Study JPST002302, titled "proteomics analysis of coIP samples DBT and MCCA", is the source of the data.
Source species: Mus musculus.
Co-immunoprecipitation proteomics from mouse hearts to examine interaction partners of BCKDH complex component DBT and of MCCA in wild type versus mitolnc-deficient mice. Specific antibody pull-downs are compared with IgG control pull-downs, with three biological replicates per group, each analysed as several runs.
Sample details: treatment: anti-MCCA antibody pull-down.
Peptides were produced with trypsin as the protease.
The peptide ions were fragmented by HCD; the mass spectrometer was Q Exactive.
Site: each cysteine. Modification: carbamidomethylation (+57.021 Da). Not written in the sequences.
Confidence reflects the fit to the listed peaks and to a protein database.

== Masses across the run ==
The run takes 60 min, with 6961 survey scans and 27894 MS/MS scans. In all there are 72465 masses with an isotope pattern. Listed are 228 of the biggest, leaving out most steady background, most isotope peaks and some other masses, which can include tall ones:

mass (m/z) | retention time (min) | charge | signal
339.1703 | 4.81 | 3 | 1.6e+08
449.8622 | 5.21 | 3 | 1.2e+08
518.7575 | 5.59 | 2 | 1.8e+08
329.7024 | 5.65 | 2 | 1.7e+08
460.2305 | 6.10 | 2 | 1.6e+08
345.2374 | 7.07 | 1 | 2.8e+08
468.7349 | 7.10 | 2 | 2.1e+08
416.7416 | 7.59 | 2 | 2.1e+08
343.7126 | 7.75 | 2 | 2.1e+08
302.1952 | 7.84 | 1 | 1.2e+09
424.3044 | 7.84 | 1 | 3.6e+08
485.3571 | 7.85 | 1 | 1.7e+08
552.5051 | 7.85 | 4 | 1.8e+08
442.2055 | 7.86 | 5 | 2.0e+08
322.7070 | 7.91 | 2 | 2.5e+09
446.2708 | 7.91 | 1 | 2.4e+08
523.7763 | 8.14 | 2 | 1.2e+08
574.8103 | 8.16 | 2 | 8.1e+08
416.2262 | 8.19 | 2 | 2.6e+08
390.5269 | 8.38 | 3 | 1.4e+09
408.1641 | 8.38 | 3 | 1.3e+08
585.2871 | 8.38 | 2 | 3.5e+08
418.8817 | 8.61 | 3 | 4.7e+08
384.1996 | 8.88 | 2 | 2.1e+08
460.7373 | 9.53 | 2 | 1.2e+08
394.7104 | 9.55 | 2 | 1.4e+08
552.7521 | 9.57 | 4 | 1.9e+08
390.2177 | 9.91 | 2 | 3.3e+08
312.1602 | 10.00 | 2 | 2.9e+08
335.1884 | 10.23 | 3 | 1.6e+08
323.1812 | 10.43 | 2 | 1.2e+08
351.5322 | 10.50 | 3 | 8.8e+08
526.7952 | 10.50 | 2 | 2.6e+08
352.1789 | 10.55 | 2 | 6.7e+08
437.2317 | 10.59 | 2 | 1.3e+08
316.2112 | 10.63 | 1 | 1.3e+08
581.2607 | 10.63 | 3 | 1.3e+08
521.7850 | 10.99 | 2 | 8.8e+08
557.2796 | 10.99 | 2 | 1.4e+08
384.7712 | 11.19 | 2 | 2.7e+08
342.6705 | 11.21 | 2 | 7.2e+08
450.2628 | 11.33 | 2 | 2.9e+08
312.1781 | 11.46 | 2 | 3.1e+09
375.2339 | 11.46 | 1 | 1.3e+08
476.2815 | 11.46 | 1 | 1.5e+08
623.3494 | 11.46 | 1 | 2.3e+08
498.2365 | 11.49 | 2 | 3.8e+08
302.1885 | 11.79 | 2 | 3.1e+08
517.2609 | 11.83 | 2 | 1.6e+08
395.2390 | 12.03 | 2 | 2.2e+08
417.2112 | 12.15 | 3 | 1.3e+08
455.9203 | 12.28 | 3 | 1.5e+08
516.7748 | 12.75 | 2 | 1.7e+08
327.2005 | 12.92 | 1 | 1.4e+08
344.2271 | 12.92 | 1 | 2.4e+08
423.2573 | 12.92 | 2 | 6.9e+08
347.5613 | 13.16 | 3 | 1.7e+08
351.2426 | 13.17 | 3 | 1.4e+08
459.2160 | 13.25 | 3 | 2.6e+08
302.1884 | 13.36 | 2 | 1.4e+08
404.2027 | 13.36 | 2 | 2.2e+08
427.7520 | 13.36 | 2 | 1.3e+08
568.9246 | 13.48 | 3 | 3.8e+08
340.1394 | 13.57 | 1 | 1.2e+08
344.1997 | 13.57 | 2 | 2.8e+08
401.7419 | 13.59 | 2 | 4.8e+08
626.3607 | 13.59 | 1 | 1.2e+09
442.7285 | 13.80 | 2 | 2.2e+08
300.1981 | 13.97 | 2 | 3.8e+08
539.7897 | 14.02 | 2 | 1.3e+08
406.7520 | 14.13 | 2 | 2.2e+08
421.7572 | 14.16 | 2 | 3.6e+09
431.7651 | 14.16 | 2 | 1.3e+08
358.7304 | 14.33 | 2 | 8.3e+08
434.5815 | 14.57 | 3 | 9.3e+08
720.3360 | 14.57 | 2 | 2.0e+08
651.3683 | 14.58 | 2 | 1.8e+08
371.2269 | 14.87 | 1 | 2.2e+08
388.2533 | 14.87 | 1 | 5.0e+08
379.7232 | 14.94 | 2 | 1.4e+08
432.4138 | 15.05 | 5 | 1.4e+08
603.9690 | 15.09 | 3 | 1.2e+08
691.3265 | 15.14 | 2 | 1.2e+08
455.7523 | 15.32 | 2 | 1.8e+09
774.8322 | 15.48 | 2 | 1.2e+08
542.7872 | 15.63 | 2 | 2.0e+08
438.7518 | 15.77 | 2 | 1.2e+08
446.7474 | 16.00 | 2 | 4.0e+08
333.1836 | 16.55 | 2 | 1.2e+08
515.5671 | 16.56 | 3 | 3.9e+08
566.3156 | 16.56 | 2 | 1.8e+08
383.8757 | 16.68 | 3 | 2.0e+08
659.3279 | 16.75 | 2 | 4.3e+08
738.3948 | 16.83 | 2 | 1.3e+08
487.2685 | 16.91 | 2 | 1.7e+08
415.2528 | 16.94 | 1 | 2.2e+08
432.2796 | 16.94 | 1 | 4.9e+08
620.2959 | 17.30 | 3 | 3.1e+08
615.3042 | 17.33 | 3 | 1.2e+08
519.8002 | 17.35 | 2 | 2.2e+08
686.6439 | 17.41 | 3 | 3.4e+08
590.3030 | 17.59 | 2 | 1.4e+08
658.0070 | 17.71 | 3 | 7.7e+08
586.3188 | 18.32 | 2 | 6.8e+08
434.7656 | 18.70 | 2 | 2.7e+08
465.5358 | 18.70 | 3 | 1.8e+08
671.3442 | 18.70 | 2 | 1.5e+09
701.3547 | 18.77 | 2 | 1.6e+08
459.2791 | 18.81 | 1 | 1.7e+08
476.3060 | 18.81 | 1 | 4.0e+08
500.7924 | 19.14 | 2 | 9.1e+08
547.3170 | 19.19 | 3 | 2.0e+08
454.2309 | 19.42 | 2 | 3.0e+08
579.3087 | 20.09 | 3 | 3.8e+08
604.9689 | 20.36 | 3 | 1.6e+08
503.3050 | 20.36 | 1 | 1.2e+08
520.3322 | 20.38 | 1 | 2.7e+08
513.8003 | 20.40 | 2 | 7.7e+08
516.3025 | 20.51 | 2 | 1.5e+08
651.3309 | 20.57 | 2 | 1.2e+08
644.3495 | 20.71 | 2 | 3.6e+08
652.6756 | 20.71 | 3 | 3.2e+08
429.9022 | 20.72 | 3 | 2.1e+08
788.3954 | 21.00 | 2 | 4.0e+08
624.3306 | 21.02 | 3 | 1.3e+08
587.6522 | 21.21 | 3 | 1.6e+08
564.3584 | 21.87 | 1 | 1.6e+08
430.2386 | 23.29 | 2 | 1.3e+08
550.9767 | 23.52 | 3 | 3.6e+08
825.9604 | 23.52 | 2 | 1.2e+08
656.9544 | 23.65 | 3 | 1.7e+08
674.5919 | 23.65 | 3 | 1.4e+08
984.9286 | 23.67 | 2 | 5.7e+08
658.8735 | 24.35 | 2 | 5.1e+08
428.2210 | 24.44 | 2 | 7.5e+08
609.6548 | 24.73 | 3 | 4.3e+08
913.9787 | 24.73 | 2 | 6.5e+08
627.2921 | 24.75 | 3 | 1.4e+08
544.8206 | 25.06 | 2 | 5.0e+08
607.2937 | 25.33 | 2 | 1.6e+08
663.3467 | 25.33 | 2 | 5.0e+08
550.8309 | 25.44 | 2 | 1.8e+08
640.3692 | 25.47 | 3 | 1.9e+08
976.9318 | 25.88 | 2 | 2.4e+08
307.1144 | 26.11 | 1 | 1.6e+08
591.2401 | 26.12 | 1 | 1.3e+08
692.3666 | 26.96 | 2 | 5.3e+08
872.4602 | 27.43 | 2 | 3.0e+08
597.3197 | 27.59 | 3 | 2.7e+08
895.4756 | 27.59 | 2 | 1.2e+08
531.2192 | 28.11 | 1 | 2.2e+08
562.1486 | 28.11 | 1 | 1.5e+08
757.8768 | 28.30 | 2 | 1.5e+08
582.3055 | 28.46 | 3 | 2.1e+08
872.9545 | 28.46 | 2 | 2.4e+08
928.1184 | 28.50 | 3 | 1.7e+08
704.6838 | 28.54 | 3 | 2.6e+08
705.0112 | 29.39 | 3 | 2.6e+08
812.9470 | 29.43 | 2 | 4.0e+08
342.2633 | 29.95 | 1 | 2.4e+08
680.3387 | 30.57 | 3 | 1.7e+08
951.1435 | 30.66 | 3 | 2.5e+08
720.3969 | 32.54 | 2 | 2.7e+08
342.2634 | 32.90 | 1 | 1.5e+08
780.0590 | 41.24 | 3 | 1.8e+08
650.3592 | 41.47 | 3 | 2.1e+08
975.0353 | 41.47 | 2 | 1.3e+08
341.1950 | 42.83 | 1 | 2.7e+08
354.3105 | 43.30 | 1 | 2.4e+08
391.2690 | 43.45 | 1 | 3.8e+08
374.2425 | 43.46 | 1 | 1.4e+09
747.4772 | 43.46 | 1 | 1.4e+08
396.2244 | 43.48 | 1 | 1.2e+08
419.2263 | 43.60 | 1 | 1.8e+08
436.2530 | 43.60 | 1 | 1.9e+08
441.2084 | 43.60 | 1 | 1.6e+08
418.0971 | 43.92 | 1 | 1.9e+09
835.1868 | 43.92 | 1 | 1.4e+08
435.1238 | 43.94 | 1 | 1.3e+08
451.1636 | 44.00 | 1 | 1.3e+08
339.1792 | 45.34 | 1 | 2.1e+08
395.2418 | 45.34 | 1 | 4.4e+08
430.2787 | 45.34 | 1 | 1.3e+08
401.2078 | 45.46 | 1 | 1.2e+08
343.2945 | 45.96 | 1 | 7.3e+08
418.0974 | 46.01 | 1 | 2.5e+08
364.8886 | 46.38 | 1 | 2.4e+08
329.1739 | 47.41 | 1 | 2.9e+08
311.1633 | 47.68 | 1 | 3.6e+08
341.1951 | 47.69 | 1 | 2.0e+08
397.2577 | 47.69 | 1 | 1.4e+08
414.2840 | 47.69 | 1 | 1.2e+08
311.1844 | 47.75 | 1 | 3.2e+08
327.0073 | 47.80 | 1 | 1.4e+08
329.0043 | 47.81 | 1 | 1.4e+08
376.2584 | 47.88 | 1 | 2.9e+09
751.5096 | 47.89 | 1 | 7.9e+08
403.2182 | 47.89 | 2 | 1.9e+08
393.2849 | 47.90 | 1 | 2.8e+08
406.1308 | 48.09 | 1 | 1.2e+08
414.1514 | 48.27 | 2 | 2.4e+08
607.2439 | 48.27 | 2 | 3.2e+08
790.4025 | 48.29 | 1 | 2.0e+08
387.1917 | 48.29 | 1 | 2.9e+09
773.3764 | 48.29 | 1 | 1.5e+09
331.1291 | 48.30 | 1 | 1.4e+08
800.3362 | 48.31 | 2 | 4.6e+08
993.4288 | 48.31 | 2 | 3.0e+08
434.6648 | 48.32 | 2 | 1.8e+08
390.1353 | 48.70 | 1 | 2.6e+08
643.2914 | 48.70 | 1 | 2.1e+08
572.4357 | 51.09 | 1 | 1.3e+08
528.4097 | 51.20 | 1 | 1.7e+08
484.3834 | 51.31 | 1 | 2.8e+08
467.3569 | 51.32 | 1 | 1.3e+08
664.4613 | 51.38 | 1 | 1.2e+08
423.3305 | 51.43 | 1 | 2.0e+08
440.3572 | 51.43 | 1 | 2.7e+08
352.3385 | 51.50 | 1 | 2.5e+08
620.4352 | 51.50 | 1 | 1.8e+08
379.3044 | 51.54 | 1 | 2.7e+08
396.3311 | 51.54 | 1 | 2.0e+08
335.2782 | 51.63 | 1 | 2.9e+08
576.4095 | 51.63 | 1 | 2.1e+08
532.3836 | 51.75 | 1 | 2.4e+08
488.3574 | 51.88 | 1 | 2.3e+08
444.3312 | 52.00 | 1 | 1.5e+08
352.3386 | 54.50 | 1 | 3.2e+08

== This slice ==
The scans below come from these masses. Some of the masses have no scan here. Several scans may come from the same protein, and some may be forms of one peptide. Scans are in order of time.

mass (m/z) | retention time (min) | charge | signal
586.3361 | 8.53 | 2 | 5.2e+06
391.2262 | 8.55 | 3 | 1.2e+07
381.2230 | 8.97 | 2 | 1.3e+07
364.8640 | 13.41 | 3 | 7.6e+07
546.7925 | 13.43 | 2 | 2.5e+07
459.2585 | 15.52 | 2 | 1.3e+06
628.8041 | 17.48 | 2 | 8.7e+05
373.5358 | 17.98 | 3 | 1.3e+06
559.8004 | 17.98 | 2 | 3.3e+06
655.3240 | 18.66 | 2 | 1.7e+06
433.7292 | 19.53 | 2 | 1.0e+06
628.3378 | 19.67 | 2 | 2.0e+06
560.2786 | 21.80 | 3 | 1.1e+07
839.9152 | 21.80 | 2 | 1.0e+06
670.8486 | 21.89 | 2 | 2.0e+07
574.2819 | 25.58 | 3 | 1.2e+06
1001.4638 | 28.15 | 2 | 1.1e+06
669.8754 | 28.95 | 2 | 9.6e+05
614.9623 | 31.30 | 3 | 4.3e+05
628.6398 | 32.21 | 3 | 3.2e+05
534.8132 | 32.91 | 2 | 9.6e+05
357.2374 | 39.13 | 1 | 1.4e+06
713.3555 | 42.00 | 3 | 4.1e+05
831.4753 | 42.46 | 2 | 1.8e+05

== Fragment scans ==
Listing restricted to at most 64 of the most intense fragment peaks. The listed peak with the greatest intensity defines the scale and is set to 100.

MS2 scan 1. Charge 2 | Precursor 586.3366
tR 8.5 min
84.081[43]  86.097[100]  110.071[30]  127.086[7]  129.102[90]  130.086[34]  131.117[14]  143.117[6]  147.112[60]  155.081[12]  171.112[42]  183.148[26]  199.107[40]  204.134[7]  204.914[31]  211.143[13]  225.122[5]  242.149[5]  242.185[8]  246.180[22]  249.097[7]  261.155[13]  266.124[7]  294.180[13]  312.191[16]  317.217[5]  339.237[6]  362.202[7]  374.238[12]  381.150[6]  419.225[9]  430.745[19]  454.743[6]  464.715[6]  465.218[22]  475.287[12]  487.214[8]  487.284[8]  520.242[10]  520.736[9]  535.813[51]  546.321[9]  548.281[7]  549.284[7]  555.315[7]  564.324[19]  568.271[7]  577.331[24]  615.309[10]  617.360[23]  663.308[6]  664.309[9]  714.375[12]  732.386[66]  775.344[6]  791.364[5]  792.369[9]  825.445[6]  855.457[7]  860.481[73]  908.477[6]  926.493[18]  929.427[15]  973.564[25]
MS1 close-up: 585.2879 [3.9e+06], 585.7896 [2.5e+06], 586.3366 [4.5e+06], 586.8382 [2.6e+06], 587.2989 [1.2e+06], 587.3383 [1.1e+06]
Fragment assignments: 84.081 is imm. K-NH3 | 86.097 is imm. L/I | 129.102 is y1-H2O | 130.086 is y1-NH3 | 147.112 is y1 | 171.112 is a2 | 183.148 is internal-PI-CO | 199.107 is b2 | 211.143 is internal-PI | 242.185 is internal-IK | 246.180 is y2 | 294.180 is b3-H2O | 312.191 is b3 | 317.217 is y3 | 339.237 is internal-PIK | 374.238 is y4 | 419.225 is b9-H2O++ | 430.745 is y9++ | 454.743 is b10-H2O++ | 475.287 is y5 | 487.284 is y10++ | 535.813 is y11++ | 546.321 is y6 | 555.315 is b5 | 577.331 is prec-H2O++ | 617.360 is y7 | 714.375 is y8-H2O | 732.386 is y8 | 855.457 is b9 | 860.481 is y9 | 908.477 is b10-H2O | 926.493 is b10 | 973.564 is y10
Best hit: TPIKDAATGAVK [99%]
Source protein: Very long-chain specific acyl-CoA dehydrogenase, mitochondrial (Acadvl, P50544)

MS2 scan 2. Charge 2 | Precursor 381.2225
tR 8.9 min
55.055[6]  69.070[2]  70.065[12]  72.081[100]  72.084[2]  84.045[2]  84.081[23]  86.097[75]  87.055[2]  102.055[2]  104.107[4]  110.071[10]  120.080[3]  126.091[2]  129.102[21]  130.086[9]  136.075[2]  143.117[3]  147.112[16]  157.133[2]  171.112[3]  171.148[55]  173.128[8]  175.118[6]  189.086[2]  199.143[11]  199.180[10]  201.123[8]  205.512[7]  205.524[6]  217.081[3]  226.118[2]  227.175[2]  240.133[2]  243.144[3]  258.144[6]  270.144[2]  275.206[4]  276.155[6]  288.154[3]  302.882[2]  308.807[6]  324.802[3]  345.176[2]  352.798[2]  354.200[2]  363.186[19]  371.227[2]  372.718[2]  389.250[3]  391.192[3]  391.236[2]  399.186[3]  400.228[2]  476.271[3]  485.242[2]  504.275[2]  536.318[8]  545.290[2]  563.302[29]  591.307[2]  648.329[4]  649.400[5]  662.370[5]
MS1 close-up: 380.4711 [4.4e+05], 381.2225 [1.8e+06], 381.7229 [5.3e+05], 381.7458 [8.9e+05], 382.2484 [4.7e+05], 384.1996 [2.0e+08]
Fragment assignments: 72.081 is imm. V | 84.045 is imm. E-H2O | 84.081 is imm. K-NH3 | 86.097 is imm. L/I | 102.055 is imm. E | 129.102 is y1-H2O | 130.086 is y1-NH3 | 147.112 is y1 | 171.148 is a2 | 173.128 is internal-SL-CO | 189.086 is internal-SE-CO | 199.143 is b2 | 201.123 is internal-SL | 217.081 is internal-SE | 258.144 is y2-H2O | 270.144 is internal-SLS-H2O | 276.155 is y2 | 288.154 is internal-SLS | 345.176 is y3-H2O | 363.186 is y3 | 476.271 is y4 | 545.290 is y5-H2O | 563.302 is y5 | 662.370 is y6
Best hit: VVSLSEK [99%]
Source protein: Calsequestrin-2 (Casq2, O09161)

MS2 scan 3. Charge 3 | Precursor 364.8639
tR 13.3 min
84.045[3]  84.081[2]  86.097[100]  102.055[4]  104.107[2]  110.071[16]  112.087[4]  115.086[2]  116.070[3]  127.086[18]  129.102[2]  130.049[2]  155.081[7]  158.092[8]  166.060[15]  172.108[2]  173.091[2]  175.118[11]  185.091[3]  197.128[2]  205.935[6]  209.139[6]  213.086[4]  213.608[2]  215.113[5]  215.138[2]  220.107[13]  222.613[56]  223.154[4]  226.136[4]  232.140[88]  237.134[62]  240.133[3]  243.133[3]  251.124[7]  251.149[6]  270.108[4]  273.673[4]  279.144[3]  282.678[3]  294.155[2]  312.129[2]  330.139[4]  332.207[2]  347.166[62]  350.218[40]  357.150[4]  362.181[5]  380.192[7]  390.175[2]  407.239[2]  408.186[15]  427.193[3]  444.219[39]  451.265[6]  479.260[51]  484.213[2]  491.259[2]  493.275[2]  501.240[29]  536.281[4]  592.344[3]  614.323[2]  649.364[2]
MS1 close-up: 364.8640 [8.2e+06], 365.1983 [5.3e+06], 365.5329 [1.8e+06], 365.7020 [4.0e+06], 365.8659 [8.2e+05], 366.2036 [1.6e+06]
Fragment assignments: 84.045 is imm. E-H2O | 86.097 is imm. L/I | 102.055 is imm. E | 110.071 is imm. H | 112.087 is imm. R-NH3 | 127.086 is internal-GP-CO | 155.081 is internal-GP | 158.092 is y1-NH3 | 175.118 is y1 | 185.091 is internal-PD-CO | 209.139 is a2 | 213.086 is internal-PD | 213.608 is y4-H2O++ | 215.113 is y2-NH3 | 215.138 is internal-IE-CO | 222.613 is y4++ | 223.154 is internal-HI-CO | 232.140 is y2 | 237.134 is b2 | 240.133 is b4++ | 243.133 is internal-IE | 251.124 is y5++ | 251.149 is internal-HI | 270.108 is internal-GPD | 330.139 is y3-NH3 | 332.207 is b3-H2O | 347.166 is y3 | 350.218 is b3 | 362.181 is internal-HIE-H2O | 380.192 is internal-HIE | 427.193 is y4-NH3 | 444.219 is y4 | 451.265 is a4 | 479.260 is b4 | 484.213 is y5-NH3 | 493.275 is internal-HIEI | 501.240 is y5 | 592.344 is b5 | 614.323 is y6 | 649.364 is b6
Best hit: VHIEIGPDGR [99%]
Source protein: Heterogeneous nuclear ribonucleoprotein H (Hnrnph1, O35737) (or a close relative)

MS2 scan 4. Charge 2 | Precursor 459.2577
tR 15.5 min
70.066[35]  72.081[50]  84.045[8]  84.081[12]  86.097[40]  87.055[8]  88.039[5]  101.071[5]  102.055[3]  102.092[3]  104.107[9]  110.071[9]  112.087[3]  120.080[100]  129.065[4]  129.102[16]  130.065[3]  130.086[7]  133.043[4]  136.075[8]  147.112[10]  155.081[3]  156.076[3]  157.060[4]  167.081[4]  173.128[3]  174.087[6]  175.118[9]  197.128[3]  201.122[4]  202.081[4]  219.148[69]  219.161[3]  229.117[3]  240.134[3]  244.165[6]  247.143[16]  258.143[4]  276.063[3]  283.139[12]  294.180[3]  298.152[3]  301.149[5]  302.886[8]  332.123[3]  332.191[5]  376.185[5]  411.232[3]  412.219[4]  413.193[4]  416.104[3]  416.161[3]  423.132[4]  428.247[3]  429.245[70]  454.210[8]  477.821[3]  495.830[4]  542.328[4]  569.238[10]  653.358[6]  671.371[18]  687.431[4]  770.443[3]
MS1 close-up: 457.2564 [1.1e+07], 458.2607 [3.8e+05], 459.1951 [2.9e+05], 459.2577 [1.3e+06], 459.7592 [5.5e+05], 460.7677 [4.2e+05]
Fragment assignments: 70.066 is imm. P | 72.081 is imm. V | 84.045 is imm. E-H2O | 84.081 is imm. K-NH3 | 86.097 is imm. L/I | 101.071 is imm. Q | 102.055 is imm. E | 120.080 is imm. F | 129.102 is y1-H2O | 130.086 is y1-NH3 | 147.112 is y1 | 155.081 is internal-PG | 201.122 is internal-VE-CO | 219.148 is a2 | 229.117 is internal-VE | 247.143 is b2 | 258.143 is y2-NH3 | 283.139 is internal-PGQ | 332.191 is y3 | 376.185 is b3 | 411.232 is y4-H2O | 412.219 is y4-NH3 | 429.245 is y4 | 542.328 is y5 | 653.358 is y6-H2O | 671.371 is y6 | 770.443 is y7
Best hit: FVEIPGQK [99%]
Source protein: Lupus La protein homolog (Ssb, P32067)

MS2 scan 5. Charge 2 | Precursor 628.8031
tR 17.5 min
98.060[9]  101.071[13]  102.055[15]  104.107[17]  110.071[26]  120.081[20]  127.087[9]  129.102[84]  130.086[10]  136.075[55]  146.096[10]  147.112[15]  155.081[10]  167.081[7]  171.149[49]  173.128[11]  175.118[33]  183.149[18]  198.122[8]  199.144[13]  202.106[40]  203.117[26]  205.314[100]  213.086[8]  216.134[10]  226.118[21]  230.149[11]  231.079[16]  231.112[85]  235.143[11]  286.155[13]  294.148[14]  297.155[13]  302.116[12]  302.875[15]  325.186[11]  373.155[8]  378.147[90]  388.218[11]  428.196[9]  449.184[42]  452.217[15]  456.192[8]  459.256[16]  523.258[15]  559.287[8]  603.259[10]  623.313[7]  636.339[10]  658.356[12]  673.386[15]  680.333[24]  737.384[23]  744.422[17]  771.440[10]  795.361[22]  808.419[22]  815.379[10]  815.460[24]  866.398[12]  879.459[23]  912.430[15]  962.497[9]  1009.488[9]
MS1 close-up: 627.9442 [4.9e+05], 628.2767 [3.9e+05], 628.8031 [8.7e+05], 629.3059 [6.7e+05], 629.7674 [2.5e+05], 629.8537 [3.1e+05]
Fragment assignments: 120.081 is imm. F | 129.102 is y1-H2O | 130.086 is y1-NH3 | 147.112 is y1 | 230.149 is y2-CH4SO | 294.148 is y2 | 378.147 is b3 | 388.218 is y4-CH4SO | 449.184 is b4 | 452.217 is y4 | 459.256 is y5-CH4SO | 523.258 is y5 | 603.259 is b6-H2O | 636.339 is y6 | 673.386 is y7-CH4SO | 737.384 is y7 | 744.422 is y8-CH4SO | 808.419 is y8 | 815.460 is y9-CH4SO | 879.459 is y9
Best hit: [Acetyl]-FGMAATLAGTM[Oxidation]K [90%]
Source protein: Very long-chain specific acyl-CoA dehydrogenase, mitochondrial (Acadvl, P50544)

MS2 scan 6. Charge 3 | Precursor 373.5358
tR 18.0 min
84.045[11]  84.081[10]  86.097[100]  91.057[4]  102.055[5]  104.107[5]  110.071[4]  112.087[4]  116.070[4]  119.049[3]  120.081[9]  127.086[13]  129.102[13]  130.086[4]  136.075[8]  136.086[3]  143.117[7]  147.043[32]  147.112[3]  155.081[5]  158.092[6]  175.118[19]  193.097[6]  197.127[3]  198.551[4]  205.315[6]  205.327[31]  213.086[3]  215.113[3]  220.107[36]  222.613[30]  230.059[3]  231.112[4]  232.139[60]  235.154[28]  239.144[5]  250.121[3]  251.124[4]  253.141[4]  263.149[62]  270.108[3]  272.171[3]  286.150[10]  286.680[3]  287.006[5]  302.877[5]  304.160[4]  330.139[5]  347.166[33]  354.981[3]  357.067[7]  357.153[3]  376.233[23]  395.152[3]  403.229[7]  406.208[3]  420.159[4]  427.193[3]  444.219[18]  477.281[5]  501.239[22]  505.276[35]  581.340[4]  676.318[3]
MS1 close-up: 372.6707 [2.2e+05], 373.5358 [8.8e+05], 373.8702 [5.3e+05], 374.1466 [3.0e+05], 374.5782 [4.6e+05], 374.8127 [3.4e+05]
Compared with scan 3, the neutral mass is about 26.02 Da heavier. Recurring here: that scan's y1, y2, y3, y4, y4++, y5 and y5++. Moved by the same mass, divided by the ion's charge: that scan's b2 to 263.149, b3 to 376.233, b4 to 505.276, b4++ to 253.141.
Fragment assignments: 84.045 is imm. E-H2O | 86.097 is imm. L/I | 102.055 is imm. E | 110.071 is imm. H | 112.087 is imm. R-NH3 | 127.086 is internal-GP-CO | 155.081 is internal-GP | 158.092 is y1-NH3 | 175.118 is y1 | 213.086 is internal-PD | 215.113 is y2-NH3 | 222.613 is y4++ | 232.139 is y2 | 235.154 is a2 | 251.124 is y5++ | 253.141 is b4++ | 263.149 is b2 | 270.108 is internal-GPD | 330.139 is y3-NH3 | 347.166 is y3 | 376.233 is b3 | 427.193 is y4-NH3 | 444.219 is y4 | 477.281 is a4 | 501.239 is y5 | 505.276 is b4
Best hit: [Delta:H(2)C(2)]-VHIEIGPDGR [90%]
Source protein: Heterogeneous nuclear ribonucleoprotein H (Hnrnph1, O35737) (or a close relative)

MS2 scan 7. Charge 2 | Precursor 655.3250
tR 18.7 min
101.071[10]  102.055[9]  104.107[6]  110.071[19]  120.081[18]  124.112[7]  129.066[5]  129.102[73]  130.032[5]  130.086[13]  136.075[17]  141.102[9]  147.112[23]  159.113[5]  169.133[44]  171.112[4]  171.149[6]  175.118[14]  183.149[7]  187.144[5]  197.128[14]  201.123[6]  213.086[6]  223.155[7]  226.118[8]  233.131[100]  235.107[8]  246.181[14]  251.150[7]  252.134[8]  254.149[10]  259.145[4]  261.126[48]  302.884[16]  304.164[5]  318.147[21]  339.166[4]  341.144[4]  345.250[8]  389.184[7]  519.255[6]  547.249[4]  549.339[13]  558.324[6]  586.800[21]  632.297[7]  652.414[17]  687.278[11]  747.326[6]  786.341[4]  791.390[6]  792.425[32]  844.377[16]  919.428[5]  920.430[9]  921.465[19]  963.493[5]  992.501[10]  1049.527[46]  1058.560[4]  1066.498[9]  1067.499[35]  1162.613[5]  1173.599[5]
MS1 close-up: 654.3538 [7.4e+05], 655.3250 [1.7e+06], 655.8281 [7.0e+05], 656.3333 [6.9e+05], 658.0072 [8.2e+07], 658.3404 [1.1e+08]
Fragment assignments: 101.071 is internal-GA-CO | 102.055 is imm. E | 120.081 is imm. F | 129.066 is internal-GA | 129.102 is y1-H2O | 130.086 is y1-NH3 | 147.112 is y1 | 171.112 is internal-LG | 197.128 is b2-CH4SO | 233.131 is a2 | 246.181 is y2 | 254.149 is b3-CH4SO | 261.126 is b2 | 304.164 is internal-GFV | 318.147 is b3 | 345.250 is y3 | 389.184 is b4 | 549.339 is y5 | 792.425 is y8 | 921.465 is y9 | 992.501 is y10 | 1049.527 is y11 | 1162.613 is y12
Best hit: M[Oxidation]LGAEGGEGFVVK [99%]
Source protein: Heterogeneous nuclear ribonucleoprotein H (Hnrnph1, O35737)

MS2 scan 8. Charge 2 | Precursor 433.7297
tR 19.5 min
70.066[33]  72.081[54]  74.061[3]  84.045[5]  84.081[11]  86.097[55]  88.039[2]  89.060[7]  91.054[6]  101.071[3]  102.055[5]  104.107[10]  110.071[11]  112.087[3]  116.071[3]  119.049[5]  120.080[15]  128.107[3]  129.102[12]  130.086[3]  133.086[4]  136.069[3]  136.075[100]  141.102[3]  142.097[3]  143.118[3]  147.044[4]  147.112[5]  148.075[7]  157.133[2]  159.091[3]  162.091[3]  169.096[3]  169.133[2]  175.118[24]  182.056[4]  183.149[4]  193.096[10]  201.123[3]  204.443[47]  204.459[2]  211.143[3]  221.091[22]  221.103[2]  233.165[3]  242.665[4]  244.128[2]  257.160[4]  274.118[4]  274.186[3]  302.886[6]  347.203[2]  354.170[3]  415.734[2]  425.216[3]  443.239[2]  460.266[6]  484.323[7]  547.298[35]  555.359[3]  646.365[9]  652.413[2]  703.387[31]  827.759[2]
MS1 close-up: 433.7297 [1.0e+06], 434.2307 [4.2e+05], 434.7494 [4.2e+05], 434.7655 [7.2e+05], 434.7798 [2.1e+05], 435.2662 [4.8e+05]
Fragment assignments: 72.081 is imm. V | 112.087 is imm. R-NH3 | 136.075 is imm. Y | 159.091 is imm. W | 175.118 is y1 | 193.096 is a2 | 221.091 is b2 | 244.128 is internal-GVS | 257.160 is y2-NH3 | 274.118 is internal-SW | 274.186 is y2 | 425.216 is prec-NH3++ | 443.239 is y3-NH3 | 460.266 is y3 | 547.298 is y4 | 646.365 is y5 | 703.387 is y6
Best hit: YGVSWVR [99%]
Source protein: Immunoglobulin heavy variable 2-3 (Ighv2-3, A0A075B696)

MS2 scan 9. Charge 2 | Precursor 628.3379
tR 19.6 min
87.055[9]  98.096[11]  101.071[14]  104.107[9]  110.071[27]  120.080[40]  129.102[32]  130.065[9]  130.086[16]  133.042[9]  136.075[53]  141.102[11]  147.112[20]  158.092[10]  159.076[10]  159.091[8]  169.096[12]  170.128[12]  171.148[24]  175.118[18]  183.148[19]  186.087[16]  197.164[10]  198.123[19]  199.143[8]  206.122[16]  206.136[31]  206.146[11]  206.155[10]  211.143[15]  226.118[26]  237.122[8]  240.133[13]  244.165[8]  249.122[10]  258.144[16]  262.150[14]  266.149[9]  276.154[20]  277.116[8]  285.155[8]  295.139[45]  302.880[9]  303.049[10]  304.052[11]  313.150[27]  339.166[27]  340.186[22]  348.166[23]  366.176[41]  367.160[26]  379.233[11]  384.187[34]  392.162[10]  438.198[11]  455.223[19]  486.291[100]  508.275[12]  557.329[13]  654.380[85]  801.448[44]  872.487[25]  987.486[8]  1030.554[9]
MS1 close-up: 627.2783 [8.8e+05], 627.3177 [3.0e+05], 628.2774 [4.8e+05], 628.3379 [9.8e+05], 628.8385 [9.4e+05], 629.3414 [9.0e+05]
Fragment assignments: 87.055 is imm. N | 98.096 is a1 | 120.080 is imm. F | 129.102 is y1-H2O | 130.086 is y1-NH3 | 141.102 is internal-PA-CO | 147.112 is y1 | 169.096 is internal-PA | 183.148 is internal-PI-CO | 211.143 is internal-PI | 240.133 is b2 | 258.144 is y2-H2O | 266.149 is internal-PAP | 276.154 is y2 | 340.186 is internal-PIE | 366.176 is b4-H2O | 367.160 is b4-NH3 | 379.233 is internal-PAPI | 384.187 is b4 | 438.198 is b5-NH3 | 455.223 is b5 | 486.291 is y4 | 508.275 is internal-PAPIE | 557.329 is y5 | 654.380 is y6 | 801.448 is y7 | 872.487 is y8
Best hit: [Delta:H(2)C(2)]-VNSGAFPAPIEK [90%]

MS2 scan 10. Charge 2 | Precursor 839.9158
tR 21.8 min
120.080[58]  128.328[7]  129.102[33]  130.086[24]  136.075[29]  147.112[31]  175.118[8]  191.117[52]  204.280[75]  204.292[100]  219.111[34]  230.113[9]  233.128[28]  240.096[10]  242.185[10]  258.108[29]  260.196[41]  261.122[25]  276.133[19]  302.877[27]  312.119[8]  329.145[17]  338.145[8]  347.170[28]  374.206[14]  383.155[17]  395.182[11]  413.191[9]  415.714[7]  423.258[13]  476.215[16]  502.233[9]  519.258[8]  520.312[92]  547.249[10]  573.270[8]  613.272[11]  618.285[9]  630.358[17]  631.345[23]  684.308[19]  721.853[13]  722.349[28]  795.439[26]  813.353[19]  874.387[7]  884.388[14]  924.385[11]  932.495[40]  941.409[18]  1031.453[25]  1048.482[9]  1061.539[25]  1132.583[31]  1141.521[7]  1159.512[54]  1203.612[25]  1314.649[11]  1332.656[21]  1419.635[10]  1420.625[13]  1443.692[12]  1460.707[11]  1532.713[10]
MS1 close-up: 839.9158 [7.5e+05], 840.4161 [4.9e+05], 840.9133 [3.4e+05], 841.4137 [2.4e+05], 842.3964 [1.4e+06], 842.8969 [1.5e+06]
Fragment assignments: 120.080 is imm. F | 129.102 is y1-H2O | 130.086 is y1-NH3 | 136.075 is imm. Y | 147.112 is y1 | 191.117 is a2 | 219.111 is b2 | 230.113 is internal-QE-CO | 233.128 is internal-PY-CO | 240.096 is internal-QE-H2O | 242.185 is y2-H2O | 258.108 is internal-QE | 260.196 is y2 | 261.122 is internal-PY | 276.133 is internal-FQ | 329.145 is internal-QEA | 338.145 is internal-AEH | 347.170 is b3 | 374.206 is internal-PYI | 413.191 is internal-HFQ | 423.258 is y3 | 476.215 is b4 | 519.258 is a5 | 520.312 is y4 | 547.249 is b5 | 618.285 is b6 | 631.345 is y5-NH3 | 721.853 is y12-H2O++ | 722.349 is y12-NH3++ | 795.439 is y6 | 884.388 is b8 | 932.495 is y7 | 1031.453 is b9 | 1061.539 is y8 | 1132.583 is y9 | 1159.512 is b10 | 1203.612 is y10 | 1314.649 is y11-H2O | 1332.656 is y11 | 1419.635 is b12 | 1443.692 is y12-NH3 | 1460.707 is y12 | 1532.713 is b13
Best hit: AFQEAAEHFQPYIK [99%]
Source protein: Calsequestrin-2 (Casq2, O09161)

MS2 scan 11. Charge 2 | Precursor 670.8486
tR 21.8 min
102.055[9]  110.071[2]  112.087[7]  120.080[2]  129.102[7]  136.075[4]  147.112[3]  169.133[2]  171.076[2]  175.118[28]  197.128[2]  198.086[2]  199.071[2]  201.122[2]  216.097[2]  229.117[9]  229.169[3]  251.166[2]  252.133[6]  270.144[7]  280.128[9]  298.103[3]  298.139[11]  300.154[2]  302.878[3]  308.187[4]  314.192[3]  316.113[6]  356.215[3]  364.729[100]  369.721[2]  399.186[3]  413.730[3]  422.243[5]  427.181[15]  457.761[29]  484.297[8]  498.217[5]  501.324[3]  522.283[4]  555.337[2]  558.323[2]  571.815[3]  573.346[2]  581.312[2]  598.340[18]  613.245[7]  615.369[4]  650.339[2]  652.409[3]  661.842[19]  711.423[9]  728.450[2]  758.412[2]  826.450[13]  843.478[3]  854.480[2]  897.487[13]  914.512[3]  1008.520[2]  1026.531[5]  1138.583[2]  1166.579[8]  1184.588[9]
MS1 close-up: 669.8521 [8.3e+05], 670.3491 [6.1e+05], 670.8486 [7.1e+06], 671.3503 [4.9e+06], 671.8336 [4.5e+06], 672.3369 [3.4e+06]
Fragment assignments: 102.055 is imm. E | 112.087 is imm. R-NH3 | 171.076 is a2 | 175.118 is y1 | 199.071 is b2 | 201.122 is internal-VE-CO | 229.117 is internal-VE | 270.144 is a3 | 280.128 is b3-H2O | 298.103 is internal-EAD-H2O | 298.139 is b3 | 300.154 is internal-VEA | 314.192 is y2-NH3 | 316.113 is internal-EAD | 356.215 is y6-NH3++ | 364.729 is y6++ | 399.186 is a4 | 413.730 is y7-NH3++ | 422.243 is y7++ | 427.181 is b4 | 457.761 is y8++ | 484.297 is y4-NH3 | 498.217 is b5 | 501.324 is y4 | 522.283 is y9++ | 571.815 is y10++ | 598.340 is y5-NH3 | 613.245 is b6 | 615.369 is y5 | 661.842 is prec-H2O++ | 711.423 is y6-NH3 | 728.450 is y6 | 826.450 is y7-NH3 | 843.478 is y7 | 897.487 is y8-NH3 | 914.512 is y8 | 1026.531 is y9-NH3 | 1138.583 is a11 | 1166.579 is b11
Best hit: [Gln->pyro-Glu]-QSVEADINGLRR [99%]
Source protein: Keratin, type I cytoskeletal 10 (KRT10, P13645, Homo sapiens) (or a close relative), a common contaminant

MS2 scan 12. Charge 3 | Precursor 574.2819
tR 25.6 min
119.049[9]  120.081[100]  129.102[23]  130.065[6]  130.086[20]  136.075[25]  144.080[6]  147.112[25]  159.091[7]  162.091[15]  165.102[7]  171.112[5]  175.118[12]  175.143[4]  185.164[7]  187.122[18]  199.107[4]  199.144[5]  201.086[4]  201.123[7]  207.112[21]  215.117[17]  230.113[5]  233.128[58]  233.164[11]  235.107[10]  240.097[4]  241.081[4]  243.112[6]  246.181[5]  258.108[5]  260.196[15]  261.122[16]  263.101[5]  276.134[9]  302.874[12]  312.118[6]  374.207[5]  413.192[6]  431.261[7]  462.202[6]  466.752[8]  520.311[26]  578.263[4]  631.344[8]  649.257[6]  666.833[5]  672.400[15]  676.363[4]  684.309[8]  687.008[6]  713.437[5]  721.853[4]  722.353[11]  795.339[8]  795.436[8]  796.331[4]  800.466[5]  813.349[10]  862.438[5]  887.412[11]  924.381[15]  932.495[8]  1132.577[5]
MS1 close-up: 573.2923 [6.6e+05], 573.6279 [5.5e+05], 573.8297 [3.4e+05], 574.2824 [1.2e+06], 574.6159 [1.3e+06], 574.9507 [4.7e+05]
Against scan 10, the neutral mass is about 42.01 Da heavier. The peaks in common include scan 10's y1, y2, y4, y6, y7 and y9. Shifted by that mass: that scan's b2 to 261.122.
Fragment assignments: 120.081 is imm. F | 129.102 is y1-H2O | 130.086 is y1-NH3 | 136.075 is imm. Y | 147.112 is y1 | 201.086 is internal-EA | 230.113 is internal-QE-CO | 233.128 is a2 | 240.097 is internal-QE-H2O | 243.112 is b2-H2O | 258.108 is internal-QE | 260.196 is y2 | 261.122 is b2 | 276.134 is internal-FQ | 374.207 is internal-PYI | 413.192 is internal-HFQ | 466.752 is y7++ | 520.311 is y4 | 631.344 is y5-NH3 | 666.833 is y11++ | 721.853 is y12-H2O++ | 722.353 is y12-NH3++ | 795.436 is y6 | 932.495 is y7 | 1132.577 is y9
Best hit: [Acetyl]-AFQEAAEHFQPYIK [80%]
Source protein: Calsequestrin-2 (Casq2, O09161), if the peptide is right

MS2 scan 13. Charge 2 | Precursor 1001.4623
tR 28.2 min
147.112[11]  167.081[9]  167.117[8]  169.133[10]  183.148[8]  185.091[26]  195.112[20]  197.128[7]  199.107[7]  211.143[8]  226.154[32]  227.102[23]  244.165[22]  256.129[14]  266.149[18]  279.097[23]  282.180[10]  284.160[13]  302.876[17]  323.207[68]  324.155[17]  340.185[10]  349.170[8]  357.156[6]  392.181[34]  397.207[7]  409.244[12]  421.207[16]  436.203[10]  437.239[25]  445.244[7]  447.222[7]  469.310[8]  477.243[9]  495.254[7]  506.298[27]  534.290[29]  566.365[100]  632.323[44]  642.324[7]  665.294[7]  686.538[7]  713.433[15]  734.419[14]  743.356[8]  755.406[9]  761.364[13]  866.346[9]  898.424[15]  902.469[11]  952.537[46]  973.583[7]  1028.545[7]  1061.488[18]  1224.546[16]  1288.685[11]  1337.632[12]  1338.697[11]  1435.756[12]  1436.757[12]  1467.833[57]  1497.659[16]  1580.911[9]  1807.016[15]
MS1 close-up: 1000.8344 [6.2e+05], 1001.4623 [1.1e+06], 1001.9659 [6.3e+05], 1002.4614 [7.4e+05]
Fragment assignments: 147.112 is y1 | 266.149 is internal-PVS-H2O | 279.097 is b2 | 284.160 is internal-PVS | 349.170 is y3 | 392.181 is b3 | 436.203 is y4 | 632.323 is y6 | 665.294 is b5 | 743.356 is y7-H2O | 761.364 is y7 | 898.424 is y8 | 1061.488 is y9 | 1224.546 is y10 | 1337.632 is y11 | 1497.659 is y12
Best hit: YDLLCLYYHEPVSSDK [99%]
Source protein: Calsequestrin-2 (Casq2, O09161)

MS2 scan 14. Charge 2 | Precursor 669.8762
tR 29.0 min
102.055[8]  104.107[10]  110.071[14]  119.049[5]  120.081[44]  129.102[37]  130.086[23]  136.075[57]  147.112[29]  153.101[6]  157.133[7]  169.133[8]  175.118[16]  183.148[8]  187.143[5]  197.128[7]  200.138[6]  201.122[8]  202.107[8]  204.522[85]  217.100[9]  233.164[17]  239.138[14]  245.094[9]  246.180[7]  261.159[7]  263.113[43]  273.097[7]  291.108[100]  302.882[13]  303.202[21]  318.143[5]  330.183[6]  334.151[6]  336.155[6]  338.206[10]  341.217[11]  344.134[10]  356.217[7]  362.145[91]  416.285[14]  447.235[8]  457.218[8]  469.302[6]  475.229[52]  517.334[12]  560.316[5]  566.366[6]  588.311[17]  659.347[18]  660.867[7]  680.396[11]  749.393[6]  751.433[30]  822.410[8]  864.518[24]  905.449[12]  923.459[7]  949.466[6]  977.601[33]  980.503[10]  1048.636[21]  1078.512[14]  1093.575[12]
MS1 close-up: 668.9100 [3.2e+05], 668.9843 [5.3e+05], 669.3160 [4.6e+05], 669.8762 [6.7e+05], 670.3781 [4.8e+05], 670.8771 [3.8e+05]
Fragment assignments: 120.081 is imm. F | 129.102 is y1-H2O | 130.086 is y1-NH3 | 136.075 is imm. Y | 147.112 is y1 | 246.180 is y2 | 330.183 is b5++ | 416.285 is y4 | 517.334 is y5 | 588.311 is b10-NH3++ | 659.347 is b5 | 660.867 is prec-H2O++ | 680.396 is y6 | 822.410 is b6 | 905.449 is b7-H2O | 923.459 is b7 | 1093.575 is b9
Best hit: [Formyl]-FVDRLYTGLVK [80%]
Source protein: Methylmalonic aciduria type A homolog, mitochondrial (Mmaa, Q8C7H1), if the peptide is right

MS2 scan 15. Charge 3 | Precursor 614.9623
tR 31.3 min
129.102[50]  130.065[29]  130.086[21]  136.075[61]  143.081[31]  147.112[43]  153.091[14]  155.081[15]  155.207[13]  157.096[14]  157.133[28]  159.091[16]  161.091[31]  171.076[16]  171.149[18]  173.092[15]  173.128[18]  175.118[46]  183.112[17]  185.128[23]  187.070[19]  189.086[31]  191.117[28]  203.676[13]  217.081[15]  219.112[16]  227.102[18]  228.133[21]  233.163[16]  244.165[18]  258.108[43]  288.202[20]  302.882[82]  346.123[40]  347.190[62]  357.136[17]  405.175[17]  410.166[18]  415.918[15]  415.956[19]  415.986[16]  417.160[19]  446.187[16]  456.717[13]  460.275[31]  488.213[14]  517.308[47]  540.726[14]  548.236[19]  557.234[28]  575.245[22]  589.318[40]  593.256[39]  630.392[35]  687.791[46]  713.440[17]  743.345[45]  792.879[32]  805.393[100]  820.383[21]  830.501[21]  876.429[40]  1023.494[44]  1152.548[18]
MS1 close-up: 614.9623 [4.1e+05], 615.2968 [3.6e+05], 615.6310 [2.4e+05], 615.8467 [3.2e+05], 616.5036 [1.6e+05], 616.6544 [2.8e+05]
Fragment assignments: 129.102 is y1-H2O | 130.086 is y1-NH3 | 147.112 is y1 | 161.091 is a2 | 171.076 is b2-H2O | 189.086 is b2 | 258.108 is internal-GEA | 346.123 is internal-SQ[Deamidated]E | 347.190 is y3 | 357.136 is b4-H2O | 405.175 is internal-GEAF | 417.160 is internal-ASQ[Deamidated]E | 446.187 is b5 | 460.275 is y4 | 575.245 is b6-H2O | 589.318 is y5 | 593.256 is b6 | 805.393 is y7 | 820.383 is b8 | 876.429 is y8 | 1023.494 is y9
Best hit: STGEAFVQFASQ[Deamidated]EIAEK [95%]
Source protein: Heterogeneous nuclear ribonucleoprotein H (Hnrnph1, O35737) (or a close relative)

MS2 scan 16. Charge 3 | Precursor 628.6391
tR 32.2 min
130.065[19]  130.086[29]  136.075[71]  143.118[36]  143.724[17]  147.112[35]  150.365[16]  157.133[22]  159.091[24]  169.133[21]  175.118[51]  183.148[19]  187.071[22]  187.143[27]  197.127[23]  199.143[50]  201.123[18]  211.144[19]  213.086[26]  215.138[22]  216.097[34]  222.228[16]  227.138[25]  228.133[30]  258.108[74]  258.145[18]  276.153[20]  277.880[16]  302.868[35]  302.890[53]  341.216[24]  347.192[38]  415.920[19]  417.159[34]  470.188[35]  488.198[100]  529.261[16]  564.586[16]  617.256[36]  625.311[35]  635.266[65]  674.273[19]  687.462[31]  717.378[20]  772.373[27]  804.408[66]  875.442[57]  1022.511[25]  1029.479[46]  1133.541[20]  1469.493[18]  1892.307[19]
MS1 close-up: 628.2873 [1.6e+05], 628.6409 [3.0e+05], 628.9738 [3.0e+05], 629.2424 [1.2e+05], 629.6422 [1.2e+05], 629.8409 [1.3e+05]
Fragment assignments: 130.086 is y1-NH3 | 147.112 is y1 | 213.086 is b2-H2O | 258.108 is internal-GEA | 258.145 is y2-H2O | 276.153 is y2 | 347.192 is y3 | 417.159 is b4 | 470.188 is b5-H2O | 488.198 is b5 | 617.256 is b6-H2O | 635.266 is b6 | 717.378 is y6 | 804.408 is y7 | 875.442 is y8 | 1022.511 is y9 | 1133.541 is y10-NH3
Best hit: [Acetyl]-STGEAFVQFASQEIAEK [90%]
Source protein: Heterogeneous nuclear ribonucleoprotein H (Hnrnph1, O35737) (or a close relative)

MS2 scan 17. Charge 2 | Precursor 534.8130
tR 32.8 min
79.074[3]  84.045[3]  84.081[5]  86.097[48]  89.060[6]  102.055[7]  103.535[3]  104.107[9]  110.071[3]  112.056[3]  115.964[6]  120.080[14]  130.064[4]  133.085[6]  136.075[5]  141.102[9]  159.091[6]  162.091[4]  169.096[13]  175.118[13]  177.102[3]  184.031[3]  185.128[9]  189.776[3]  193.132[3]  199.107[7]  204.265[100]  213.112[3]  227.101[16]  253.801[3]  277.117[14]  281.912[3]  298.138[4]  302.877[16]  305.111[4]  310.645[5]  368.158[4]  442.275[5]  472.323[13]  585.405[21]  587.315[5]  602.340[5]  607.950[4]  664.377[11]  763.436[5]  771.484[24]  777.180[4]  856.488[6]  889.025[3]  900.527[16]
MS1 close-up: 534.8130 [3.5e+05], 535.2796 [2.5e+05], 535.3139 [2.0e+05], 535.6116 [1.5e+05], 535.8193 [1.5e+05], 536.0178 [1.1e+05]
Fragment assignments: 84.045 is imm. E-H2O | 86.097 is imm. L/I | 102.055 is imm. E | 141.102 is a2 | 159.091 is imm. W | 169.096 is b2 | 175.118 is y1 | 298.138 is b3 | 472.323 is y4 | 585.405 is y5 | 771.484 is y6 | 900.527 is y7
Best hit: APEWLALIR [99%]
Source protein: Immunoglobulin heavy variable 7-4 (Ighv7-4, A0A0A6YXL5)

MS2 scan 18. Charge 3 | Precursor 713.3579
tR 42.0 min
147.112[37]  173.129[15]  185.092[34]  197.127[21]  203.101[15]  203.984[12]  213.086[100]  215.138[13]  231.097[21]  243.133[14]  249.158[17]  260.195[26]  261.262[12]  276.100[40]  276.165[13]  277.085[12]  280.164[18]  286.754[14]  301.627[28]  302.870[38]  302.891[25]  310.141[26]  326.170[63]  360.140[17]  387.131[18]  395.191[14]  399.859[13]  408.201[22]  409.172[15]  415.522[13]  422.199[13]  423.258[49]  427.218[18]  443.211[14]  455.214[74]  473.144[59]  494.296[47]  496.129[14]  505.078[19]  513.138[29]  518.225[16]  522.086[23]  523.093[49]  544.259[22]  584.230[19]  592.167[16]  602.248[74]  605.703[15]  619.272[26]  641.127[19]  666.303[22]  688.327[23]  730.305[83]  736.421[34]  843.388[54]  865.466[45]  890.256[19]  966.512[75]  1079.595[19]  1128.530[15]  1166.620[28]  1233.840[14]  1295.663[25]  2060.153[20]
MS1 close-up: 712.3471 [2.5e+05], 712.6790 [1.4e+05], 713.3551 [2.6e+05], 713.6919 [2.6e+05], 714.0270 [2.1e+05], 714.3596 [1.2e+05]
Fragment assignments: 147.112 is y1 | 185.092 is a2 | 197.127 is internal-LT-H2O | 203.101 is internal-TE-CO | 213.086 is b2 | 215.138 is internal-LT | 231.097 is internal-TE | 243.133 is internal-LE | 260.195 is y2 | 276.100 is internal-M[Oxidation]Q | 277.085 is internal-EM[Oxidation] | 326.170 is b3 | 360.140 is internal-TEE | 423.258 is y3 | 427.218 is a4 | 443.211 is internal-EELA | 455.214 is b4 | 494.296 is y4 | 518.225 is internal-LEM[Oxidation]Q | 602.248 is b5 | 666.303 is b6-CH4SO | 730.305 is b6 | 736.421 is y6 | 843.388 is b7 | 865.466 is y7 | 966.512 is y8 | 1079.595 is y9 | 1166.620 is y10 | 1295.663 is y11
Best hit: [Delta:H(2)C(2)]-ADLEM[Oxidation]QIESLTEELAYLK [90%]
Source protein: Keratin, type I cytoskeletal 10 (KRT10, P13645, Homo sapiens) (or a close relative), a common contaminant

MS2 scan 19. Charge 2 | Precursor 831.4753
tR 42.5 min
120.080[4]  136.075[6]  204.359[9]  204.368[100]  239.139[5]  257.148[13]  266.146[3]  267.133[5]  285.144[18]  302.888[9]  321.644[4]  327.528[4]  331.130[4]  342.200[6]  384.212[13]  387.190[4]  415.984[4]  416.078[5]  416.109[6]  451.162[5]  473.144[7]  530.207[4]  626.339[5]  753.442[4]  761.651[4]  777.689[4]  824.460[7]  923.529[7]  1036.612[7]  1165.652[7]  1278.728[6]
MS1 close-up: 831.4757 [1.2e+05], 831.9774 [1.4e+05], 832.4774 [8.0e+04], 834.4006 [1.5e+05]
Fragment assignments: 257.148 is a2 | 267.133 is b2-H2O | 285.144 is b2 | 342.200 is internal-VLE | 384.212 is b3 | 626.339 is b5 | 824.460 is y7 | 923.529 is y8 | 1036.612 is y9 | 1165.652 is y10 | 1278.728 is y11
Best hit: [Acetyl]-EIVLELVAQVLEHK [35%]
Source protein: Calsequestrin-2 (Casq2, O09161), if the peptide is right

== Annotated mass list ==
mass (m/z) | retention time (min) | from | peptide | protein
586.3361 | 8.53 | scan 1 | TPIKDAATGAVK | Acadvl
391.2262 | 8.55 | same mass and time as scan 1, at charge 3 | TPIKDAATGAVK | Acadvl
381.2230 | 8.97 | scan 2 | VVSLSEK | Casq2
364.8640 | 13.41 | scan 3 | VHIEIGPDGR | Hnrnph1 (or a close relative)
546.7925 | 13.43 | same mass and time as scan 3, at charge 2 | VHIEIGPDGR | Hnrnph1 (or a close relative)
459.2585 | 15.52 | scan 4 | FVEIPGQK | Ssb
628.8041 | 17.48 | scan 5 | [Acetyl]-FGMAATLAGTM[Oxidation]K | Acadvl
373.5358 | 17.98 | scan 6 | [Delta:H(2)C(2)]-VHIEIGPDGR | Hnrnph1 (or a close relative)
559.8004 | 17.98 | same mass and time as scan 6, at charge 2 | [Delta:H(2)C(2)]-VHIEIGPDGR | Hnrnph1 (or a close relative)
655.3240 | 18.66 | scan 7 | M[Oxidation]LGAEGGEGFVVK | Hnrnph1
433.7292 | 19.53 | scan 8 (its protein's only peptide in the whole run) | YGVSWVR | Ighv2-3 (rests on one peptide)
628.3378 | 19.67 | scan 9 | [Delta:H(2)C(2)]-VNSGAFPAPIEK | -
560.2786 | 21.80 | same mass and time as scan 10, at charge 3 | AFQEAAEHFQPYIK | Casq2
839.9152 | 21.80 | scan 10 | AFQEAAEHFQPYIK | Casq2
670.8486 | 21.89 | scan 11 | [Gln->pyro-Glu]-QSVEADINGLRR | KRT10 of Homo sapiens (or a close relative), a contaminant
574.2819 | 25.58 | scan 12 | [Acetyl]-AFQEAAEHFQPYIK (uncertain) | Casq2, if the peptide is right
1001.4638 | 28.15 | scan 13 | YDLLCLYYHEPVSSDK | Casq2
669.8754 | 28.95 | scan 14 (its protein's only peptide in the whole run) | [Formyl]-FVDRLYTGLVK (uncertain) | Mmaa, if the peptide is right (rests on one peptide)
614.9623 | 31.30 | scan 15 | STGEAFVQFASQ[Deamidated]EIAEK | Hnrnph1 (or a close relative)
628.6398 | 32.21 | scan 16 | [Acetyl]-STGEAFVQFASQEIAEK | Hnrnph1 (or a close relative)
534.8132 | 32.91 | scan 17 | APEWLALIR | Ighv7-4
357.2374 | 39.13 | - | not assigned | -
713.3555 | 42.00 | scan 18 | [Delta:H(2)C(2)]-ADLEM[Oxidation]QIESLTEELAYLK | KRT10 of Homo sapiens (or a close relative), a contaminant
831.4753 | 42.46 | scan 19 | [Acetyl]-EIVLELVAQVLEHK (only a guess) | Casq2, if the peptide is right

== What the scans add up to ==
- Scans 1 and 5: 2 peptides of Very long-chain specific acyl-CoA dehydrogenase, mitochondrial (Acadvl, P50544). These scans cover residues 266-277 and 343-354 of its 656 residues.
- Scans 2, 10 and 13: 3 peptides of Calsequestrin-2 (Casq2, O09161). These scans cover residues 34-40, 49-64 and 181-194 of its 415 residues. Scans 12 and 19 may belong here too.
- Scans 3, 6, 7, 15 and 16: 3 peptides of Heterogeneous nuclear ribonucleoprotein H (Hnrnph1, O35737). These scans cover residues 2-14, 151-167 and 317-326 of its 449 residues. 2 of the peptides could also come from a close relative.
- Scans 11 and 18: 2 peptides of Keratin, type I cytoskeletal 10 (KRT10, P13645, Homo sapiens), a common contaminant. These scans cover residues 246-257 and 267-284 of its 584 residues. 1 of the peptides could also come from a close relative.